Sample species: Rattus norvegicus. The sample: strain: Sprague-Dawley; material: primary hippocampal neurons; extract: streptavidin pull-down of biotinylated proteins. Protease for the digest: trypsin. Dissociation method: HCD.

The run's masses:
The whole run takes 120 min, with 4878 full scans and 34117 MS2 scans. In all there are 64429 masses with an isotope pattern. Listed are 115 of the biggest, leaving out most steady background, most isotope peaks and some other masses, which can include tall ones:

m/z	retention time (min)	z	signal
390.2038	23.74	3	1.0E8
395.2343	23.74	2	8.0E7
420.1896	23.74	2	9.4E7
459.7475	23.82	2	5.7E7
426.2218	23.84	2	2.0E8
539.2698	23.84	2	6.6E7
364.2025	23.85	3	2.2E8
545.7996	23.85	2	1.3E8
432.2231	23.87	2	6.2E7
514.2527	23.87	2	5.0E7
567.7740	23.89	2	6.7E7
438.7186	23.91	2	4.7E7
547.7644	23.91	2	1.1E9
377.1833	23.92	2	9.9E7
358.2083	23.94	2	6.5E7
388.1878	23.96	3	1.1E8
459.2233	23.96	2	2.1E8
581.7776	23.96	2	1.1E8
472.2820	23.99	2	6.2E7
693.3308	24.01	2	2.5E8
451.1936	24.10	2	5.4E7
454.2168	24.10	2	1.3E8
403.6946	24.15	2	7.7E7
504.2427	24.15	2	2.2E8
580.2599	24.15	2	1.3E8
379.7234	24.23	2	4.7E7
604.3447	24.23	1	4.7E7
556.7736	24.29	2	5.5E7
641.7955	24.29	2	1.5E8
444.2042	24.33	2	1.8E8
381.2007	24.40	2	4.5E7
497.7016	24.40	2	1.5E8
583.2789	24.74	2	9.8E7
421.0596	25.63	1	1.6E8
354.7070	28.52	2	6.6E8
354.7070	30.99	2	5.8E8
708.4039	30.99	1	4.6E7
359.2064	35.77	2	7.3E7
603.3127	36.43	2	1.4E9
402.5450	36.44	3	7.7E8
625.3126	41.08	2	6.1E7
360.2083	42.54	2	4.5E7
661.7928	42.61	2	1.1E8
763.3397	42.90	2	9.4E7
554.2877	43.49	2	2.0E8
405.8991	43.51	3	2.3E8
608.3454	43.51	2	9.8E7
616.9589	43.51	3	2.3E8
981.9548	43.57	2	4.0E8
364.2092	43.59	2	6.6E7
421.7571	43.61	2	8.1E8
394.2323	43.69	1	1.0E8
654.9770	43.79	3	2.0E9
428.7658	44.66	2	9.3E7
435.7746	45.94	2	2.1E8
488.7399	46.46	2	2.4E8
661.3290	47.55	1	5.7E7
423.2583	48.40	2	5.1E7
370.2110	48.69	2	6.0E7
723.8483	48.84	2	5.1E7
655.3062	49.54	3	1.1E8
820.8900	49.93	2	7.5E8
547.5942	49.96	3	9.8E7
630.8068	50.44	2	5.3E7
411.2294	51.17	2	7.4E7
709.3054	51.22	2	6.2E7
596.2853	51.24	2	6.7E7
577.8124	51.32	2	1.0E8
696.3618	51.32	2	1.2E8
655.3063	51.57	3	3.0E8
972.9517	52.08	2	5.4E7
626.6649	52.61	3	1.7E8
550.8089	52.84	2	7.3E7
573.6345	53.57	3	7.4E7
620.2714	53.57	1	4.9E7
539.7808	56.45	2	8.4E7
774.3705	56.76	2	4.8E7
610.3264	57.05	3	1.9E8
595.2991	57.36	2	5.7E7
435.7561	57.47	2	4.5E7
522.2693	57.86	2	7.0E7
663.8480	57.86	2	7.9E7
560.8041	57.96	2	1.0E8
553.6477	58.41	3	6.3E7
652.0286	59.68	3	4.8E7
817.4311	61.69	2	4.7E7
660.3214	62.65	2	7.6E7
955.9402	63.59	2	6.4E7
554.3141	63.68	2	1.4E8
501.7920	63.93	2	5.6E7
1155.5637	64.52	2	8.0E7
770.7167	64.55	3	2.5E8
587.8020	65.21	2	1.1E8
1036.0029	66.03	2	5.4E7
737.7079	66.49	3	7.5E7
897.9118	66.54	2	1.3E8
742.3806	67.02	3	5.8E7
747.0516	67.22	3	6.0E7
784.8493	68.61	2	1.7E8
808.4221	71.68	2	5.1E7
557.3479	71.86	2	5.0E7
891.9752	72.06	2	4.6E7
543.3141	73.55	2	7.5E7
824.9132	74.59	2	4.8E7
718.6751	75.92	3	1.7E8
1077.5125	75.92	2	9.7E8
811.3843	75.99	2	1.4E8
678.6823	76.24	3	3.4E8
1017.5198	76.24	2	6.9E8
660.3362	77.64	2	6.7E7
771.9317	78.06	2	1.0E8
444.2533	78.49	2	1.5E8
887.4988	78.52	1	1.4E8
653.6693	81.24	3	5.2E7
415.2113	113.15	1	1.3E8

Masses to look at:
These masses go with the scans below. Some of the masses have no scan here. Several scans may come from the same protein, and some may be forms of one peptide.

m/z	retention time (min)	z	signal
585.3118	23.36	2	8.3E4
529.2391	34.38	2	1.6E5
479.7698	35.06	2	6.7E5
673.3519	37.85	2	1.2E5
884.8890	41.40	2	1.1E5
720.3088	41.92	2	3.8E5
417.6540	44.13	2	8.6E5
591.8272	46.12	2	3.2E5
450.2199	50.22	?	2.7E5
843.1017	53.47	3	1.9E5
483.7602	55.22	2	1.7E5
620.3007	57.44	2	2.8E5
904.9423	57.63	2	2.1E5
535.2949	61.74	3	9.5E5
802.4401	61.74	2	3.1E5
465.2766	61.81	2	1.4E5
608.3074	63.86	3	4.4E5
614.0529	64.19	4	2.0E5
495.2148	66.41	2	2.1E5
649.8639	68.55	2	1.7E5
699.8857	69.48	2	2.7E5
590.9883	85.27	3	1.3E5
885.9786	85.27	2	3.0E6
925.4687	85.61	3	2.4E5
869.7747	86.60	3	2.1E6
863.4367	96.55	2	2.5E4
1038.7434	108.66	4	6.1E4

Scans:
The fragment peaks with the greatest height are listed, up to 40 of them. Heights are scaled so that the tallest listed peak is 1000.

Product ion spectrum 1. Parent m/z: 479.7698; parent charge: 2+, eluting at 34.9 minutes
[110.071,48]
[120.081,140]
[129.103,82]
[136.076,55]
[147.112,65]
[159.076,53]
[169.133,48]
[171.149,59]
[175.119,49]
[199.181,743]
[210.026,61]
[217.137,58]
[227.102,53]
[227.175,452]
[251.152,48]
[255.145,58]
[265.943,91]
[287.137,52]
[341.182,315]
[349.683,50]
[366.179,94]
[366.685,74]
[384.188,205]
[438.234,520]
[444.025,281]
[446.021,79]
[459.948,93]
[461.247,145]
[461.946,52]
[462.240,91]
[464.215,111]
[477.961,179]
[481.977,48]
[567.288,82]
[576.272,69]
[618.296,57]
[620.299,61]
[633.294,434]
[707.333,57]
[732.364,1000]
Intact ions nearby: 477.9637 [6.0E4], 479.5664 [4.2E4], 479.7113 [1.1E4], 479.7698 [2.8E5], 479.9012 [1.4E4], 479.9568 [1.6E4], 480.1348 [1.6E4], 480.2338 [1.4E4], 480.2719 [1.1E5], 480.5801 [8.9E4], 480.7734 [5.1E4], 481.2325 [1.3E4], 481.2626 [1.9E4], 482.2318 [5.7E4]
Sequence: LIVGDAQSR 99%
From: Luc7-like protein (Luc7l3, A0A8I6AUY1)
Fragment matches:
| m/z | ion |
|---|---|
| 175.119 | y1 |
| 199.181 | a2 |
| 227.175 | b2 |
| 287.137 | internal AQS |
| 366.685 | y7²⁺ |
| 461.247 | y4 |
| 576.272 | y5 |
| 633.294 | y6 |
| 732.364 | y7 |

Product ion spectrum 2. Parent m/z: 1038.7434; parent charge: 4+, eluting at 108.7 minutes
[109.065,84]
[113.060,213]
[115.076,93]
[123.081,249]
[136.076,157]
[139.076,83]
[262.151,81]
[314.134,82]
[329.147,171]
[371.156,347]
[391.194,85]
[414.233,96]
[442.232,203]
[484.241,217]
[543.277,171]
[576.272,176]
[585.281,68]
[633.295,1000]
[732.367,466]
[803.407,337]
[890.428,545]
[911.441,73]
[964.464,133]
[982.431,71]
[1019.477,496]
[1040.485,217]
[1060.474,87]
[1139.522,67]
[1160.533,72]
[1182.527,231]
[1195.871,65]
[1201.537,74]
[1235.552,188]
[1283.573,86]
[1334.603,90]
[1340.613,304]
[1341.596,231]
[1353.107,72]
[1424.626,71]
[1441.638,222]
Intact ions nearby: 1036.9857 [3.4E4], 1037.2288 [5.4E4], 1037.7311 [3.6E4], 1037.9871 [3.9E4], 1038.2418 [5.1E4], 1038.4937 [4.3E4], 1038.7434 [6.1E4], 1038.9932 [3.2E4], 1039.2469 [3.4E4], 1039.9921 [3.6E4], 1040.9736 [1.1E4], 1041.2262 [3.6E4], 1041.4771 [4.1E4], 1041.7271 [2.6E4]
Sequence: no confident match

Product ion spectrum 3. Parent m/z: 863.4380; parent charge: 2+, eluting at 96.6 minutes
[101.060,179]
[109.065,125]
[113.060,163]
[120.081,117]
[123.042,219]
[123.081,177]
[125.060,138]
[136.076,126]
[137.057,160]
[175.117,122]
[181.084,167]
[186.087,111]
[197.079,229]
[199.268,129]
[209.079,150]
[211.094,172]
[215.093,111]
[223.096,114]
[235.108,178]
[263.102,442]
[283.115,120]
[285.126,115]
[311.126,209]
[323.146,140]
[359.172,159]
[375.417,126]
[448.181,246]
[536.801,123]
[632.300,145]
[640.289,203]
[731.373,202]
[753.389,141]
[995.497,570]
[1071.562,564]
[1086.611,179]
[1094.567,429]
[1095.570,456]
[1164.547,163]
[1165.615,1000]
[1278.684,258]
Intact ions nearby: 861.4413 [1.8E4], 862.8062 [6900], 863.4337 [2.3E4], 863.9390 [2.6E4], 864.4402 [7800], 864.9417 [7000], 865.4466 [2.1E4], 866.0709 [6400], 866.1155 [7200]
Sequence: DFGQLAVELLDQSYK 99%
From: Transient receptor potential cation channel subfamily M member 1 (Trpm1, Q2WEA5)
Fragment matches:
| m/z | ion |
|---|---|
| 120.081 | imm. F |
| 136.076 | imm. Y |
| 186.087 | internal GQ |
| 235.108 | a2 |
| 263.102 | b2 |
| 448.181 | b4 |
| 632.300 | b6 |
| 640.289 | y5 |
| 731.373 | b7 |
| 995.497 | y8 |
| 1094.567 | y9 |
| 1095.570 | y9 M+1 |
| 1165.615 | y10 |
| 1278.684 | y11 |

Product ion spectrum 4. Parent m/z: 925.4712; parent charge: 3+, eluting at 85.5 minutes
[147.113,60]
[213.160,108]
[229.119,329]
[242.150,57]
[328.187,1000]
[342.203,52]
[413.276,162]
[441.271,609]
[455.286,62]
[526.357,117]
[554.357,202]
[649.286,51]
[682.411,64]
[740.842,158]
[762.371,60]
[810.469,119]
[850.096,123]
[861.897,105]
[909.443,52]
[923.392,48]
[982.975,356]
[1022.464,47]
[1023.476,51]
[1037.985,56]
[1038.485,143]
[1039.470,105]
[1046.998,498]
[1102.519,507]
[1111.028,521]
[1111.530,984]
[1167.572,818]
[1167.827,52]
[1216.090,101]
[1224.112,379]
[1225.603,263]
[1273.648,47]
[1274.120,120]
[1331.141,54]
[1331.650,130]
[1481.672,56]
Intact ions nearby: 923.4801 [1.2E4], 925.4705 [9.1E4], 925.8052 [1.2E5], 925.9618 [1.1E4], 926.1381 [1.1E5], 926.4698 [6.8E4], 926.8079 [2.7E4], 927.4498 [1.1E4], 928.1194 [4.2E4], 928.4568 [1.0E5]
Sequence: IDVLLQQIEELGSEGKVEEAQGMMK 99%
From: Luc7-like protein (Luc7l3, A0A8I6AUY1)
Fragment matches:
| m/z | ion |
|---|---|
| 147.113 | y1 |
| 213.160 | internal VL |
| 229.119 | b2 |
| 242.150 | internal LQ |
| 328.187 | b3 |
| 413.276 | a4 |
| 441.271 | b4 |
| 526.357 | a5 |
| 554.357 | b5 |
| 682.411 | b6 |
| 740.842 | y14²⁺ |
| 810.469 | b7 |
| 923.392 | y8 |
| 982.975 | y18²⁺ |
| 1022.464 | y9 |
| 1023.476 | y9 M+1 |
| 1037.985 | y19-H2O²⁺ |
| 1038.485 | y19-NH3²⁺ |
| 1046.998 | y19²⁺ |
| 1102.519 | y20-NH3²⁺ |
| 1111.028 | y20²⁺ |
| 1111.530 | y20²⁺ M+1 |
| 1167.572 | y21²⁺ |
| 1224.112 | y22²⁺ |
| 1273.648 | y23²⁺ |

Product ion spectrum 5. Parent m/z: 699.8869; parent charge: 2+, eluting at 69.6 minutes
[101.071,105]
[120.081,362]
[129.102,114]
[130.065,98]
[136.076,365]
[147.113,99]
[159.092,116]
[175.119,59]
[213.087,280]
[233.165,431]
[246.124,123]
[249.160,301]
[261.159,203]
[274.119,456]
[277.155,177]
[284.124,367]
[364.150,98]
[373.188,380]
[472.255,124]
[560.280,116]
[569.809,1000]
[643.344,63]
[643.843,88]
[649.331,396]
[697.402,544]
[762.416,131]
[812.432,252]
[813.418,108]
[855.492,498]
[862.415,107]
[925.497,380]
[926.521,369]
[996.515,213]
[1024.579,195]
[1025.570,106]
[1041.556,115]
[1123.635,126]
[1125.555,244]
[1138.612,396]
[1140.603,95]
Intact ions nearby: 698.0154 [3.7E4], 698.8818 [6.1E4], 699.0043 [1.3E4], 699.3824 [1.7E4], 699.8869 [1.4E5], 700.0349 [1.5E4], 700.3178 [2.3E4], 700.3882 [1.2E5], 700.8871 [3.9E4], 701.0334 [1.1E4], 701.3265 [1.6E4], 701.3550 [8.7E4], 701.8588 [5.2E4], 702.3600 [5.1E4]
Sequence: LFPDAPLALEANK 99%
From: Interleukin enhancer-binding factor 3 (Ilf3, Q9JIL3)
Fragment matches:
| m/z | ion |
|---|---|
| 120.081 | imm. F |
| 129.102 | y1-H2O |
| 147.113 | y1 |
| 233.165 | a2 |
| 261.159 | b2 |
| 284.124 | internal PDA |
| 569.809 | y11²⁺ |
| 643.344 | y12²⁺ |
| 643.843 | y12²⁺ M+1 |
| 855.492 | y8 |
| 926.521 | y9 |
| 1041.556 | y10 |
| 1138.612 | b11 |

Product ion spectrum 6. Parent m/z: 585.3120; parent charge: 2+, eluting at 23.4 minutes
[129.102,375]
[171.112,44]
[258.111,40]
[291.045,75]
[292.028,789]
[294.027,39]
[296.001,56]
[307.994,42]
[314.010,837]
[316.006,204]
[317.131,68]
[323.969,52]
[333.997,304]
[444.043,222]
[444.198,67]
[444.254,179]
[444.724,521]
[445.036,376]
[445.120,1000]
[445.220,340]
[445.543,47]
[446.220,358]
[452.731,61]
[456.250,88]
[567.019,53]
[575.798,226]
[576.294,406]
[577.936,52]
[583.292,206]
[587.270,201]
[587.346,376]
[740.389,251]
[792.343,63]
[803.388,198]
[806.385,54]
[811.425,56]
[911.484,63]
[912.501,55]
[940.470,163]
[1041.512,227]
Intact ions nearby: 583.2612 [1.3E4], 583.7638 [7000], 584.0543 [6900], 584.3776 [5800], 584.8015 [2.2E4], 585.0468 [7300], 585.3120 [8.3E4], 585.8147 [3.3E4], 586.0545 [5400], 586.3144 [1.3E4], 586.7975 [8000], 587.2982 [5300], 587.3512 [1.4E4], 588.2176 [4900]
Sequence: KTEAPAAGPEAK 90%
From: Brain acid soluble protein 1 (Basp1, Q05175)
Fragment matches:
| m/z | ion |
|---|---|
| 129.102 | y1-H2O |
| 576.294 | prec-H2O²⁺ |
| 740.389 | y8 |
| 811.425 | y9 |
| 940.470 | y10 |
| 1041.512 | y11 |

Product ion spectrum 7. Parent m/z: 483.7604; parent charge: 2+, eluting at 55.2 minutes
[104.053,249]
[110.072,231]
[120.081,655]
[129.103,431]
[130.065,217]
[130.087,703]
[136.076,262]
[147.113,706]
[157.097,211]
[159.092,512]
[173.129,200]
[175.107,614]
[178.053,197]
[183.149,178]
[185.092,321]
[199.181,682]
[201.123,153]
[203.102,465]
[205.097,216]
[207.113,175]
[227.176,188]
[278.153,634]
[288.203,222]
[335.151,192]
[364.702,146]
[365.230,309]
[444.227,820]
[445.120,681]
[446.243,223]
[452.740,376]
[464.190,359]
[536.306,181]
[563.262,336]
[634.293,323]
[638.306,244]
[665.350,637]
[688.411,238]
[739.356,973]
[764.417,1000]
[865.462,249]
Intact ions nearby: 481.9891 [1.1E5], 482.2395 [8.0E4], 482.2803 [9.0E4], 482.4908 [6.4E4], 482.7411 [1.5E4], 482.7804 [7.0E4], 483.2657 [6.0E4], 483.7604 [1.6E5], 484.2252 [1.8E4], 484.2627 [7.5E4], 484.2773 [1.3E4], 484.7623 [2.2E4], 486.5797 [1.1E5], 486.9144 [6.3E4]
Sequence: TTVEEFLK 99%
From: Luc7-like protein (Luc7l3, A0A8I6AUY1)
Fragment matches:
| m/z | ion |
|---|---|
| 120.081 | imm. F |
| 129.103 | y1-H2O |
| 130.087 | y1-NH3 |
| 147.113 | y1 |
| 175.107 | a2 |
| 185.092 | b2-H2O |
| 203.102 | b2 |
| 536.306 | y4 |
| 665.350 | y5 |
| 764.417 | y6 |
| 865.462 | y7 |

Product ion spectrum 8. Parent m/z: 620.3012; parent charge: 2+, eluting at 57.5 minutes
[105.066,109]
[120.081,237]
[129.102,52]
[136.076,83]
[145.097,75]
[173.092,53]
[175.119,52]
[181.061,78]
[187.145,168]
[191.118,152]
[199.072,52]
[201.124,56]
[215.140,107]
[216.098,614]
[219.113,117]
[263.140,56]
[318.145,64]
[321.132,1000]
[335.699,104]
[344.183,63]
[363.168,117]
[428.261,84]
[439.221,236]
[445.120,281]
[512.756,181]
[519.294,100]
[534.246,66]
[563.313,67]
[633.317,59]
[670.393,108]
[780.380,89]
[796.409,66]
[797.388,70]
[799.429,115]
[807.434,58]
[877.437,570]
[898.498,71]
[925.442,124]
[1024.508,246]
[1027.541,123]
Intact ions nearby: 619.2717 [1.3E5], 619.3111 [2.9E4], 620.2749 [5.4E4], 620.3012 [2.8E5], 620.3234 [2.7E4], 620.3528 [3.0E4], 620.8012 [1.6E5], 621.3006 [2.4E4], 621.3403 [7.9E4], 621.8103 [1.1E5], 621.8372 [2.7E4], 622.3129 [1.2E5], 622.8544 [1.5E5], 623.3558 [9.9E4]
Sequence: SQFPFVC[+57.0215]QAR 99%
From: Gamma-aminobutyric acid type B receptor subunit 1 (Gabbr1, Q9Z0U4)
Fragment matches:
| m/z | ion |
|---|---|
| 120.081 | imm. F |
| 175.119 | y1 |
| 199.072 | b2-NH3 |
| 216.098 | b2 |
| 363.168 | b3 |
| 439.221 | y7²⁺ |
| 512.756 | y8²⁺ |
| 534.246 | y4 |
| 633.317 | y5 |
| 780.380 | y6 |
| 877.437 | y7 |
| 1024.508 | y8 |

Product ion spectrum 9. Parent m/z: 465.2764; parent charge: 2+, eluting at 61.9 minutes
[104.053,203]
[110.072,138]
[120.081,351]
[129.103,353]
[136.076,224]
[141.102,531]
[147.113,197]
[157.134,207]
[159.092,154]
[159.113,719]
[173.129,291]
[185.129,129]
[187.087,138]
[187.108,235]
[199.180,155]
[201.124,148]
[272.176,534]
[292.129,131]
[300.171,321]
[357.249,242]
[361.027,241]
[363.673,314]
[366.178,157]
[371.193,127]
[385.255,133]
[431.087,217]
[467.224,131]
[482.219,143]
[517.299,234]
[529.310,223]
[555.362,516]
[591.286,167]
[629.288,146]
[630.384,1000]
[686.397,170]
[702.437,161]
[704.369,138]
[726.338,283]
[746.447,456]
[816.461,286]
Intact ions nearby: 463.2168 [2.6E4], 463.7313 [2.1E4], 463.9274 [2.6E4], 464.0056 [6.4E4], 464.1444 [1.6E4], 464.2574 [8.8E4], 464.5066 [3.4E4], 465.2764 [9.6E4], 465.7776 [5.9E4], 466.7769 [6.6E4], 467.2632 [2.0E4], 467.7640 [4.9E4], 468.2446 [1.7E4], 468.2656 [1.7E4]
Sequence: LWIEQLK 98%
From: SLIT and NTRK-like family, member 5 (Slitrk5, M0R9U3)
Fragment matches:
| m/z | ion |
|---|---|
| 129.103 | y1-H2O |
| 147.113 | y1 |
| 159.092 | imm. W |
| 272.176 | a2 |
| 300.171 | b2 |
| 371.193 | internal IEQ |
| 385.255 | a3 |
| 517.299 | y4 |
| 630.384 | y5 |
| 816.461 | y6 |

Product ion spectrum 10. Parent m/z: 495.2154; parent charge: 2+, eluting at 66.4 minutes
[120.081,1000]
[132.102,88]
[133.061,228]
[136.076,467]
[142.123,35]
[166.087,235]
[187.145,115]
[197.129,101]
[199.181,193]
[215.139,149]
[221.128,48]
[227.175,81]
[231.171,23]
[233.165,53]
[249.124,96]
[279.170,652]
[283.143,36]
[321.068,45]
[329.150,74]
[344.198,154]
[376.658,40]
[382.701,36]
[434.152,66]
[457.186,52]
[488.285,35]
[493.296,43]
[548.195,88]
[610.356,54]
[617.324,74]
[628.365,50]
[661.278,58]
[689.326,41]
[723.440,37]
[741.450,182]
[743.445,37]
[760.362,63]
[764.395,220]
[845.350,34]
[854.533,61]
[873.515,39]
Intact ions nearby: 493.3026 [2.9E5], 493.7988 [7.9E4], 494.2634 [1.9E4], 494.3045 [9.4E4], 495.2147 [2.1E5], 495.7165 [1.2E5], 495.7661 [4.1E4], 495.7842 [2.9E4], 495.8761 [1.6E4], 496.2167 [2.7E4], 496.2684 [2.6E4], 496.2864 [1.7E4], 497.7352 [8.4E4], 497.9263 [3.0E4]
Sequence: VQC[+57.0215]C[+57.0215]LYF 35%
From: Septin-7 (Septin7, Q9WVC0), if the peptide is right
Fragment matches:
| m/z | ion |
|---|---|
| 120.081 | imm. F |
| 136.076 | imm. Y |
| 166.087 | y1 |
| 329.150 | y2 |
| 434.152 | internal C[+57.0215]C[+57.0215]L |
| 548.195 | b4 |
| 661.278 | b5 |

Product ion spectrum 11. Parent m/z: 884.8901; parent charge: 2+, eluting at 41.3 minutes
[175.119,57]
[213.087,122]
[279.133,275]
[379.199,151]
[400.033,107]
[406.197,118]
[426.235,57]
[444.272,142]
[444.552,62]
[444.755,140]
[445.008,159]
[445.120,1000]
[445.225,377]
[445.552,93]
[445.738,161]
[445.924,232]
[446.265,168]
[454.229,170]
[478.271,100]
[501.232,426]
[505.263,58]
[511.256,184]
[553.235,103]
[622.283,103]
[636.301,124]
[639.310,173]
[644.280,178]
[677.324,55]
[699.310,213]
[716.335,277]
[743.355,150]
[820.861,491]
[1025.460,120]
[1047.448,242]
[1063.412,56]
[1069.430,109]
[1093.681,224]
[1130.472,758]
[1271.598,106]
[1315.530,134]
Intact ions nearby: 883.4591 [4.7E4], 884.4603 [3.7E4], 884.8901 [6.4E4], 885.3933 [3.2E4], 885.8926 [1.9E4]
Sequence: GAPDLGQPSDDPNSGGER 90%
From: Inhibitory synaptic factor 1 (Insyn1, B0BN13)
Fragment matches:
| m/z | ion |
|---|---|
| 175.119 | y1 |
| 426.235 | a5 |
| 454.229 | b5 |
| 511.256 | b6 |
| 622.283 | b7-NH3 |
| 639.310 | b7 |
| 699.310 | y7-NH3 |
| 716.335 | y7 |
| 820.861 | y16²⁺ |
| 1130.472 | y11 |

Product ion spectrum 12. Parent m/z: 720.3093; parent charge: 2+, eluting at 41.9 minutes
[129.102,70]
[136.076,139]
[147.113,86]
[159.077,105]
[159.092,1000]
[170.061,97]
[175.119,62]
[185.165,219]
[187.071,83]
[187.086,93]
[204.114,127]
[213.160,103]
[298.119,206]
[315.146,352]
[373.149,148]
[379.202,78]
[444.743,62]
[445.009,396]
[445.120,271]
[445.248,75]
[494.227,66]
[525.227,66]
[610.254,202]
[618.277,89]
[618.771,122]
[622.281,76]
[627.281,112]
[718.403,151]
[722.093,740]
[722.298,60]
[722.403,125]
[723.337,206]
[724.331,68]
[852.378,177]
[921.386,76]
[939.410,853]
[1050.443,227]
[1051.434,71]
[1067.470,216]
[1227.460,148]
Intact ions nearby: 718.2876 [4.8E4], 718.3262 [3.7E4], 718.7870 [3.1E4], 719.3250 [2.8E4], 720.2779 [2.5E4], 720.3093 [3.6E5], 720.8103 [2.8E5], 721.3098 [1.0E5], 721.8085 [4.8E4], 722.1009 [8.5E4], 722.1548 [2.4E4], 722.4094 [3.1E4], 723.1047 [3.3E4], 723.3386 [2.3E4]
Sequence: GEWQSETQDTMK 99%
From: Gamma-aminobutyric acid type B receptor subunit 1 (Gabbr1, Q9Z0U4)
Fragment matches:
| m/z | ion |
|---|---|
| 129.102 | y1-H2O |
| 147.113 | y1 |
| 159.077 | a2 |
| 159.092 | imm. W |
| 187.071 | b2 |
| 315.146 | internal WQ |
| 373.149 | b3 |
| 379.202 | y3 |
| 494.227 | y4 |
| 525.227 | y9-H2O²⁺ |
| 618.277 | y10-H2O²⁺ |
| 618.771 | y10-NH3²⁺ |
| 622.281 | y5 |
| 627.281 | y10²⁺ |
| 723.337 | y6 |
| 852.378 | y7 |
| 921.386 | y8-H2O |
| 939.410 | y8 |
| 1050.443 | y9-NH3 |
| 1067.470 | y9 |

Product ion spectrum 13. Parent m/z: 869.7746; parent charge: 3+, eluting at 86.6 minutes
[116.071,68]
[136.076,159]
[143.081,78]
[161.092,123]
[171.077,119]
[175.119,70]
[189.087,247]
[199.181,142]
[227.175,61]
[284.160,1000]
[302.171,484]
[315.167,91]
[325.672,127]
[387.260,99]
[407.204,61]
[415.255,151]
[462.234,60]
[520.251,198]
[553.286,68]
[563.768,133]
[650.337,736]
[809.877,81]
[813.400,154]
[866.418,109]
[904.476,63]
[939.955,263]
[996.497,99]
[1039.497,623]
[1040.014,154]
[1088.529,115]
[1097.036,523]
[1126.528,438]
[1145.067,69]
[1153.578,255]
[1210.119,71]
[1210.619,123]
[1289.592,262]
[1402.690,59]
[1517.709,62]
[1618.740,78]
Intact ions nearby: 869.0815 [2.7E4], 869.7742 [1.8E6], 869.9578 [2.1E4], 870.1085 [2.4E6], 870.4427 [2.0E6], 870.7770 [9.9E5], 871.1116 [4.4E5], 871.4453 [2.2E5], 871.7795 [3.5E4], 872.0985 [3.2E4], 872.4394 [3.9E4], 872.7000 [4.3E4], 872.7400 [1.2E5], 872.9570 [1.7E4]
Sequence: STLINSLFLTDLYSPEYPGPSHR 99%
From: Septin-7 (Septin7, Q9WVC0)
Fragment matches:
| m/z | ion |
|---|---|
| 136.076 | imm. Y |
| 161.092 | a2 |
| 171.077 | b2-H2O |
| 175.119 | y1 |
| 189.087 | b2 |
| 199.181 | internal LI-CO |
| 227.175 | internal LI |
| 284.160 | b3-H2O |
| 302.171 | b3 |
| 315.167 | internal INS |
| 325.672 | y6²⁺ |
| 387.260 | a4 |
| 407.204 | y7²⁺ |
| 415.255 | b4 |
| 462.234 | internal NSLF |
| 520.251 | y9²⁺ |
| 553.286 | y5 |
| 563.768 | y10²⁺ |
| 650.337 | y6 |
| 809.877 | y14²⁺ |
| 813.400 | y7 |
| 866.418 | y15²⁺ |
| 939.955 | y16²⁺ |
| 996.497 | y17²⁺ |
| 1039.497 | y9 |
| 1040.014 | y18²⁺ |
| 1088.529 | y19-NH3²⁺ |
| 1097.036 | y19²⁺ |
| 1126.528 | y10 |
| 1145.067 | y20-NH3²⁺ |
| 1153.578 | y20²⁺ |
| 1210.119 | y21²⁺ |
| 1210.619 | y21²⁺ M+1 |
| 1289.592 | y11 |
| 1517.709 | y13 |
| 1618.740 | y14 |

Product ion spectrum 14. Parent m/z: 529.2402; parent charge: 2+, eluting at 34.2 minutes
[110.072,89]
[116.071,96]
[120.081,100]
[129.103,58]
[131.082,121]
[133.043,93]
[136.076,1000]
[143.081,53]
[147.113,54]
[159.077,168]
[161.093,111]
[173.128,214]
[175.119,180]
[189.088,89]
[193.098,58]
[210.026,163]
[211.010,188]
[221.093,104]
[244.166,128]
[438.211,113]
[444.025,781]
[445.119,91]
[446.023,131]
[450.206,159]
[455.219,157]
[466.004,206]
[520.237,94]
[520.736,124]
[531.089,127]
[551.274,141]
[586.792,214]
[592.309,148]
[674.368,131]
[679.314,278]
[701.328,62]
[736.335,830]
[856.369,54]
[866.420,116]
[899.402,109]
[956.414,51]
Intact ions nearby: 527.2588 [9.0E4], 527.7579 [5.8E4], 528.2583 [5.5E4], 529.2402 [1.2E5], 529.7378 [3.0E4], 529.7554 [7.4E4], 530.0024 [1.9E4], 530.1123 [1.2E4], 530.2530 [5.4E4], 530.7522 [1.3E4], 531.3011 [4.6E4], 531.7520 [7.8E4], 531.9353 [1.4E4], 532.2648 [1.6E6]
Sequence: TGYGGGFNER 99%
From: Zinc finger Ran-binding domain-containing protein 2 (Zranb2, O35986)
Fragment matches:
| m/z | ion |
|---|---|
| 120.081 | imm. F |
| 131.082 | a2 |
| 136.076 | imm. Y |
| 159.077 | b2 |
| 175.119 | y1 |
| 193.098 | internal GY-CO |
| 221.093 | internal GY |
| 450.206 | y8²⁺ |
| 520.237 | prec-H2O²⁺ |
| 679.314 | y6 |
| 736.335 | y7 |
| 899.402 | y8 |
| 956.414 | y9 |

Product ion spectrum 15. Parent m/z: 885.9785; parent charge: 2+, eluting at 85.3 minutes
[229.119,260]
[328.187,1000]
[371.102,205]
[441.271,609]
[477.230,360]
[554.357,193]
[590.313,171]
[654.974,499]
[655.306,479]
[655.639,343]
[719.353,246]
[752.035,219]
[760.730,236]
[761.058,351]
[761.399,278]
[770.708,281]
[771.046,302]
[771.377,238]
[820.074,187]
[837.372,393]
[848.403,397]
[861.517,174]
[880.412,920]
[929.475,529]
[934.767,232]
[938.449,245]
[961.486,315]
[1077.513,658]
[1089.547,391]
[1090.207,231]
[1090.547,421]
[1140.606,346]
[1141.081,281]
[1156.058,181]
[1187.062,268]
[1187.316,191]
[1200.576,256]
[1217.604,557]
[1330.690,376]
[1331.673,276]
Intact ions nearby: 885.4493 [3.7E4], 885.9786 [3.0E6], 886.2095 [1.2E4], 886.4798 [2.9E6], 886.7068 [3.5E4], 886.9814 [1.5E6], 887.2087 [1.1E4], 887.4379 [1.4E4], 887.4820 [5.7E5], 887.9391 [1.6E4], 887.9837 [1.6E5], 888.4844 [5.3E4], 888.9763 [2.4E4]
Against scan 4, the neutral mass is about 1003.45 Da lighter. Shared peaks include scan 4's b2, b3, b4 and b5.
Sequence: IDVLLQQIEELGSEGK 99%
From: Luc7-like protein (Luc7l3, A0A8I6AUY1)
Fragment matches:
| m/z | ion |
|---|---|
| 229.119 | b2 |
| 328.187 | b3 |
| 441.271 | b4 |
| 477.230 | y5 |
| 554.357 | b5 |
| 590.313 | y6 |
| 719.353 | y7 |
| 848.403 | y8 |
| 961.486 | y9 |
| 1089.547 | y10 |
| 1090.547 | y10 M+1 |
| 1200.576 | y11-NH3 |
| 1217.604 | y11 |
| 1330.690 | y12 |

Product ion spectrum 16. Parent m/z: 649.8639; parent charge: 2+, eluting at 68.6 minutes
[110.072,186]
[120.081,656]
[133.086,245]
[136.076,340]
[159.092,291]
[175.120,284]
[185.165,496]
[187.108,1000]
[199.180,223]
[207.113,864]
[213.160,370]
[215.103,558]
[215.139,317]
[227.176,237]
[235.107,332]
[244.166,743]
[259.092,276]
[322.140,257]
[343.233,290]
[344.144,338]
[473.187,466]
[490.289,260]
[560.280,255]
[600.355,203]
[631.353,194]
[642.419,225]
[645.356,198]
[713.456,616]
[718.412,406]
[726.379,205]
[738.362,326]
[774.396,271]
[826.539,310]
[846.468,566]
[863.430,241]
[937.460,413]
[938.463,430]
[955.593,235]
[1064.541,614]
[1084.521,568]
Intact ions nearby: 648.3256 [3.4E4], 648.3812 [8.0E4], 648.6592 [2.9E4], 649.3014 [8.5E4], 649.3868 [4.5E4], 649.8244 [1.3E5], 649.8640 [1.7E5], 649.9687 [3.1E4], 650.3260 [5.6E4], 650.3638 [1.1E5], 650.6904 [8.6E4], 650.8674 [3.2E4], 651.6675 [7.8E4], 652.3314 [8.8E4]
Sequence: DVEEIATVVVPK 99%
From: Protein LLP homolog (Llph, F7FF98)
Fragment matches:
| m/z | ion |
|---|---|
| 187.108 | a2 |
| 215.103 | b2 |
| 244.166 | y2 |
| 343.233 | y3 |
| 344.144 | b3 |
| 473.187 | b4 |
| 642.419 | y6 |
| 713.456 | y7 |
| 826.539 | y8 |

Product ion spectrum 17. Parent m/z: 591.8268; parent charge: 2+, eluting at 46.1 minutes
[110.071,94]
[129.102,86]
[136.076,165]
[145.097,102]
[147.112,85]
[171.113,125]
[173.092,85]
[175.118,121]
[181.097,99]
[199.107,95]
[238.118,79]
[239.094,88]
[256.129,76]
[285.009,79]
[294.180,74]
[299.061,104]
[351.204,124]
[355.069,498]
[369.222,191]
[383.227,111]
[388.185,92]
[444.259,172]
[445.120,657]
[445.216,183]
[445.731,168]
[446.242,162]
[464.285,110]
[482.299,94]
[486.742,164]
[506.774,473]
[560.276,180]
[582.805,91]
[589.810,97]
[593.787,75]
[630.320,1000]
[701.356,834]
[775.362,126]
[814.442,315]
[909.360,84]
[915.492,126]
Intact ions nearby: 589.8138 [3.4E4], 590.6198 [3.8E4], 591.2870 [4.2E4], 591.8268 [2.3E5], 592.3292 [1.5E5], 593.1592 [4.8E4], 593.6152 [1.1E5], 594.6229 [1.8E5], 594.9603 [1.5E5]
Sequence: LGPTLAPEQTR 99%
From: Inhibitory synaptic factor 1 (Insyn1, B0BN13)
Fragment matches:
| m/z | ion |
|---|---|
| 171.113 | b2 |
| 175.118 | y1 |
| 181.097 | internal PT-H2O |
| 199.107 | internal PT |
| 238.118 | internal GPT-H2O |
| 256.129 | internal GPT |
| 351.204 | b4-H2O |
| 383.227 | internal PTLA |
| 464.285 | b5-H2O |
| 482.299 | b5 |
| 506.774 | y9²⁺ |
| 630.320 | y5 |
| 701.356 | y6 |
| 814.442 | y7 |
| 915.492 | y8 |

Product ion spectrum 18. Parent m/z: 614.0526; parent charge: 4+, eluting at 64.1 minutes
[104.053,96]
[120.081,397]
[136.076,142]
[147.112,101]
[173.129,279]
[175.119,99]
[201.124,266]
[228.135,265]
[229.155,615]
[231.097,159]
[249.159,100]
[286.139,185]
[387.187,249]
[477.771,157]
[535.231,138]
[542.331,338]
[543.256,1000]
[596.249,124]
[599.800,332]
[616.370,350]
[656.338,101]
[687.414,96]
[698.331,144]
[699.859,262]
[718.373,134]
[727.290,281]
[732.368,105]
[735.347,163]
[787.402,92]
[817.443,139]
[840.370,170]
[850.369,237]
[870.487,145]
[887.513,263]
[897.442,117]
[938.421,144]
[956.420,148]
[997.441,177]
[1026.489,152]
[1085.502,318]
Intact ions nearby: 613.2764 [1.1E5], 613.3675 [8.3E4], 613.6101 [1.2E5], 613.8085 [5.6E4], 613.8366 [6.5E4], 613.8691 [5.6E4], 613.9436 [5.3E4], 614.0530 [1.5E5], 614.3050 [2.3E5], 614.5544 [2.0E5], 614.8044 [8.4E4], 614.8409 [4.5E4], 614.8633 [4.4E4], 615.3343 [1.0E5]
Sequence: EEPKEDIDVSILPQLEHC[+57.0215]SSK 90%
From: Gamma-aminobutyric acid type B receptor subunit 1 (Gabbr1, Q9Z0U4)
Fragment matches:
| m/z | ion |
|---|---|
| 147.112 | y1 |
| 231.097 | a2 |
| 543.256 | y9²⁺ |
| 599.800 | y10²⁺ |
| 656.338 | y11²⁺ |
| 698.331 | internal PKEDID |
| 699.859 | y12²⁺ |
| 732.368 | y19³⁺ |
| 956.420 | b8 |
| 1085.502 | y9 |

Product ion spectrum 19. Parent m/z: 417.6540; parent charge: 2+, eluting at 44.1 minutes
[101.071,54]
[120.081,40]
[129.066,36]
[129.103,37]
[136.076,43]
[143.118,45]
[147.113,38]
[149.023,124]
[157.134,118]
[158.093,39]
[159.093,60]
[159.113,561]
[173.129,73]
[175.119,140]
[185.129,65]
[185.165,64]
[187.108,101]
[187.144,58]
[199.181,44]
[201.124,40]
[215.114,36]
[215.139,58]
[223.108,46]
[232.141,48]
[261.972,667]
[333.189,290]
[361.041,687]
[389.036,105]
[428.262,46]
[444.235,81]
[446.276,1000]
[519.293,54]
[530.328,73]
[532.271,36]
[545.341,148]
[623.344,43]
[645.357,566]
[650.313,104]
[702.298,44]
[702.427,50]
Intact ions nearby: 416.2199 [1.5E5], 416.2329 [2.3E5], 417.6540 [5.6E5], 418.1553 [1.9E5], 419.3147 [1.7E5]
Sequence: unassigned

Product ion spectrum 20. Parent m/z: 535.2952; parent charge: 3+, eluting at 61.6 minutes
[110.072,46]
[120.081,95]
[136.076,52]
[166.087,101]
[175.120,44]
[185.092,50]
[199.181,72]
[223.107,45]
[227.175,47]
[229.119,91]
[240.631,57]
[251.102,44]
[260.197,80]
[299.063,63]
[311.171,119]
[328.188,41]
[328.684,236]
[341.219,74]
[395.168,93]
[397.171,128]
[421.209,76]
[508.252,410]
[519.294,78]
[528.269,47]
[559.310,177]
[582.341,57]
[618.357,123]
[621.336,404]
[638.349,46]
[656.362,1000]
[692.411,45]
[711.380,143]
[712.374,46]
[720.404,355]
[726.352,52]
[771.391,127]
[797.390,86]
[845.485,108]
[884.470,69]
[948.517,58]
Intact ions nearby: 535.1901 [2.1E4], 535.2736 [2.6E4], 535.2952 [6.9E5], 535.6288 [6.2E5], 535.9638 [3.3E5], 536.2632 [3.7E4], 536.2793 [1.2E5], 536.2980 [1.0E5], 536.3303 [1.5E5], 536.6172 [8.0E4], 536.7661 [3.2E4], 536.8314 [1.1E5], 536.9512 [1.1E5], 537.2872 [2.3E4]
Sequence: HEQILVLDPPSDLK 99%
From: Vesicle-associated membrane protein-associated protein A (Vapa, Q9Z270)
Fragment matches:
| m/z | ion |
|---|---|
| 110.072 | imm. H |
| 185.092 | internal PS |
| 199.181 | internal IL-CO |
| 227.175 | internal IL |
| 229.119 | internal LD |
| 260.197 | y2 |
| 311.171 | b5²⁺ |
| 328.188 | internal VLD |
| 328.684 | y6²⁺ |
| 395.168 | b3 |
| 397.171 | internal DPPS |
| 508.252 | b4 |
| 559.310 | y5 |
| 621.336 | b5 |
| 638.349 | y6-H2O |
| 656.362 | y6 |
| 692.411 | a6 |
| 720.404 | b6 |
| 771.391 | y7 |
| 884.470 | y8 |
| 948.517 | b8 |

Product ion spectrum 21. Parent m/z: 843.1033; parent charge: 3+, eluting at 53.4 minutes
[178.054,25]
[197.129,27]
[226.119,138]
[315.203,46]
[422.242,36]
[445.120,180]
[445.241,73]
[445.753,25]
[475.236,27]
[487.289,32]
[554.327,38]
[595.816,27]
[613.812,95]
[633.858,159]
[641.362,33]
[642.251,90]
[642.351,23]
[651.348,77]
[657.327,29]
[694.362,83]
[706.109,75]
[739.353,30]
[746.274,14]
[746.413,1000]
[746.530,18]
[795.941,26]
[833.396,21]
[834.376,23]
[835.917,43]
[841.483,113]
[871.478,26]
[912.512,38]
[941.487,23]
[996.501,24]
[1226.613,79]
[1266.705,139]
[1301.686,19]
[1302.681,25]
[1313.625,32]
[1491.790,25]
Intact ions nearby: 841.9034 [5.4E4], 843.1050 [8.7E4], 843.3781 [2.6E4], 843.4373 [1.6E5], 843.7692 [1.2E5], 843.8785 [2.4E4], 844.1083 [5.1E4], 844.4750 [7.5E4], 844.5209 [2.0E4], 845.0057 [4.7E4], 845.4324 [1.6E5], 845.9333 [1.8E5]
Sequence: KPPAPPSPVQSQSPSTNWSPAAPAK 90%
From: Serine and arginine repetitive matrix 1 (Srrm1, F7FND9)
Fragment matches:
| m/z | ion |
|---|---|
| 315.203 | y3 |
| 554.327 | y6 |
| 613.812 | y12²⁺ |
| 641.362 | y7 |
| 642.351 | b13-H2O²⁺ |
| 651.348 | b13²⁺ |
| 657.327 | y13²⁺ |
| 941.487 | y9 |
| 1226.613 | y12 |
| 1301.686 | b13 |
| 1302.681 | b13 M+1 |

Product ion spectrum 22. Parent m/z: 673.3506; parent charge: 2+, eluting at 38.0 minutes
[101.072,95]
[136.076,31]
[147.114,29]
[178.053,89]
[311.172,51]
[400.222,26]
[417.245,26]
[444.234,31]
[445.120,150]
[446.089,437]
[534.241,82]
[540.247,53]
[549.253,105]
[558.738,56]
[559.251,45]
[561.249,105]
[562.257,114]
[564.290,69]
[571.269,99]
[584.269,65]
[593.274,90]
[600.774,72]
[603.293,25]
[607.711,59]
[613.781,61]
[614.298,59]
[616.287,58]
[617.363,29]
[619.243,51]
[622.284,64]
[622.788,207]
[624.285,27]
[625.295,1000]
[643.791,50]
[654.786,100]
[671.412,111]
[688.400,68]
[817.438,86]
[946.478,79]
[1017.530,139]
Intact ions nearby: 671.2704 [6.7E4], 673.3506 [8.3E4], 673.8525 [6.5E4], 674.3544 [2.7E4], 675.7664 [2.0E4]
Sequence: LSQAEEATVAQAK 90%
From: A-kinase anchor protein 5 (Akap5, P24587)
Fragment matches:
| m/z | ion |
|---|---|
| 101.072 | imm. Q |
| 147.114 | y1 |
| 311.172 | b3-H2O |
| 400.222 | b4 |
| 417.245 | y4 |
| 564.290 | y11-H2O²⁺ |
| 617.363 | y6 |
| 688.400 | y7 |
| 817.438 | y8 |
| 946.478 | y9 |
| 1017.530 | y10 |

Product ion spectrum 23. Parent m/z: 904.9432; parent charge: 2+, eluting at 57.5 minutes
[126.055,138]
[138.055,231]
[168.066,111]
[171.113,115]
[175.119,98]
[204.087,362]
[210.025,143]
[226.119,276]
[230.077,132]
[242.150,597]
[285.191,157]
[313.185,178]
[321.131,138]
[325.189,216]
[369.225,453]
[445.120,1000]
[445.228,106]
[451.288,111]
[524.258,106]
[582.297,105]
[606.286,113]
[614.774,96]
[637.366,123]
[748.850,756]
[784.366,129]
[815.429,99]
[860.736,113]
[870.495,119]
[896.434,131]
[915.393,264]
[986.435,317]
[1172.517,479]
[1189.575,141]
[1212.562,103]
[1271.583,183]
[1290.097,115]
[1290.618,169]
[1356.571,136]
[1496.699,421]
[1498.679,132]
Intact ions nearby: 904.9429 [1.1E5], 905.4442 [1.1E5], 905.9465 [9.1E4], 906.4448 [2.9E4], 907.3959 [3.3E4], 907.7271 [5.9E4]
Sequence: VAAAPQVWAGC[+57.0215]AEEPPR 99%
From: Drebrin (Dbn1, Q07266)
Fragment matches:
| m/z | ion |
|---|---|
| 171.113 | b2 |
| 175.119 | y1 |
| 226.119 | internal PQ |
| 242.150 | b3 |
| 285.191 | a4 |
| 313.185 | b4 |
| 325.189 | internal PQV |
| 369.225 | y3 |
| 637.366 | b7 |
| 748.850 | y13²⁺ |
| 784.366 | y14²⁺ |
| 896.434 | prec-NH3²⁺ |
| 915.393 | y8 |
| 986.435 | y9 |
| 1172.517 | y10 |
| 1271.583 | y11 |
| 1496.699 | y13 |

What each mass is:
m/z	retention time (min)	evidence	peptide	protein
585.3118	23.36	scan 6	KTEAPAAGPEAK	Basp1
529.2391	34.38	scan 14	TGYGGGFNER	Zranb2
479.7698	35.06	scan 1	LIVGDAQSR	Luc7l3
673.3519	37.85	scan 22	LSQAEEATVAQAK	Akap5
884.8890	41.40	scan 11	GAPDLGQPSDDPNSGGER	Insyn1
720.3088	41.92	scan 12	GEWQSETQDTMK	Gabbr1
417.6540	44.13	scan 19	unknown	-
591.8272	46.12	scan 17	LGPTLAPEQTR	Insyn1
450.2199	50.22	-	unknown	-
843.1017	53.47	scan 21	KPPAPPSPVQSQSPSTNWSPAAPAK	Srrm1
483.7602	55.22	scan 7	TTVEEFLK	Luc7l3
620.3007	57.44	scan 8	SQFPFVC[+57.0215]QAR	Gabbr1
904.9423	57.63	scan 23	VAAAPQVWAGC[+57.0215]AEEPPR	Dbn1
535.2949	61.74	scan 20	HEQILVLDPPSDLK	Vapa
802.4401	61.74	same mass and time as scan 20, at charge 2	HEQILVLDPPSDLK	Vapa
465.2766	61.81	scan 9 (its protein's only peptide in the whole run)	LWIEQLK	Slitrk5 (rests on one peptide)
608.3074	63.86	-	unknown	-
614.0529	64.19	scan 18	EEPKEDIDVSILPQLEHC[+57.0215]SSK	Gabbr1
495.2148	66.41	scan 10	VQC[+57.0215]C[+57.0215]LYF (only a guess)	Septin7, if the peptide is right
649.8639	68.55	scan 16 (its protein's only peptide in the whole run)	DVEEIATVVVPK	Llph (rests on one peptide)
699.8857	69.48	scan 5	LFPDAPLALEANK	Ilf3
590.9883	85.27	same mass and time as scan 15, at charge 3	IDVLLQQIEELGSEGK	Luc7l3
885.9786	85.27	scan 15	IDVLLQQIEELGSEGK	Luc7l3
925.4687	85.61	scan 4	IDVLLQQIEELGSEGKVEEAQGMMK	Luc7l3
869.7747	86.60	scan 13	STLINSLFLTDLYSPEYPGPSHR	Septin7
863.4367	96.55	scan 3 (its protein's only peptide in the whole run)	DFGQLAVELLDQSYK	Trpm1 (rests on one peptide)
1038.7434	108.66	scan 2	unknown	-

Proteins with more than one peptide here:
- Scans 1, 4, 7 and 15: 4 peptides of Luc7-like protein (Luc7l3, A0A8I6AUY1). These scans cover residues 136-160, 199-207 and 463-470 of its 477 residues.
- Scans 8, 12 and 18: 3 peptides of Gamma-aminobutyric acid type B receptor subunit 1 (Gabbr1, Q9Z0U4). These scans cover residues 656-665, 743-763 and 863-874 of its 960 residues.
- Scans 11 and 17: 2 peptides of Inhibitory synaptic factor 1 (Insyn1, B0BN13). These scans cover residues 5-22 and 248-258 of its 291 residues.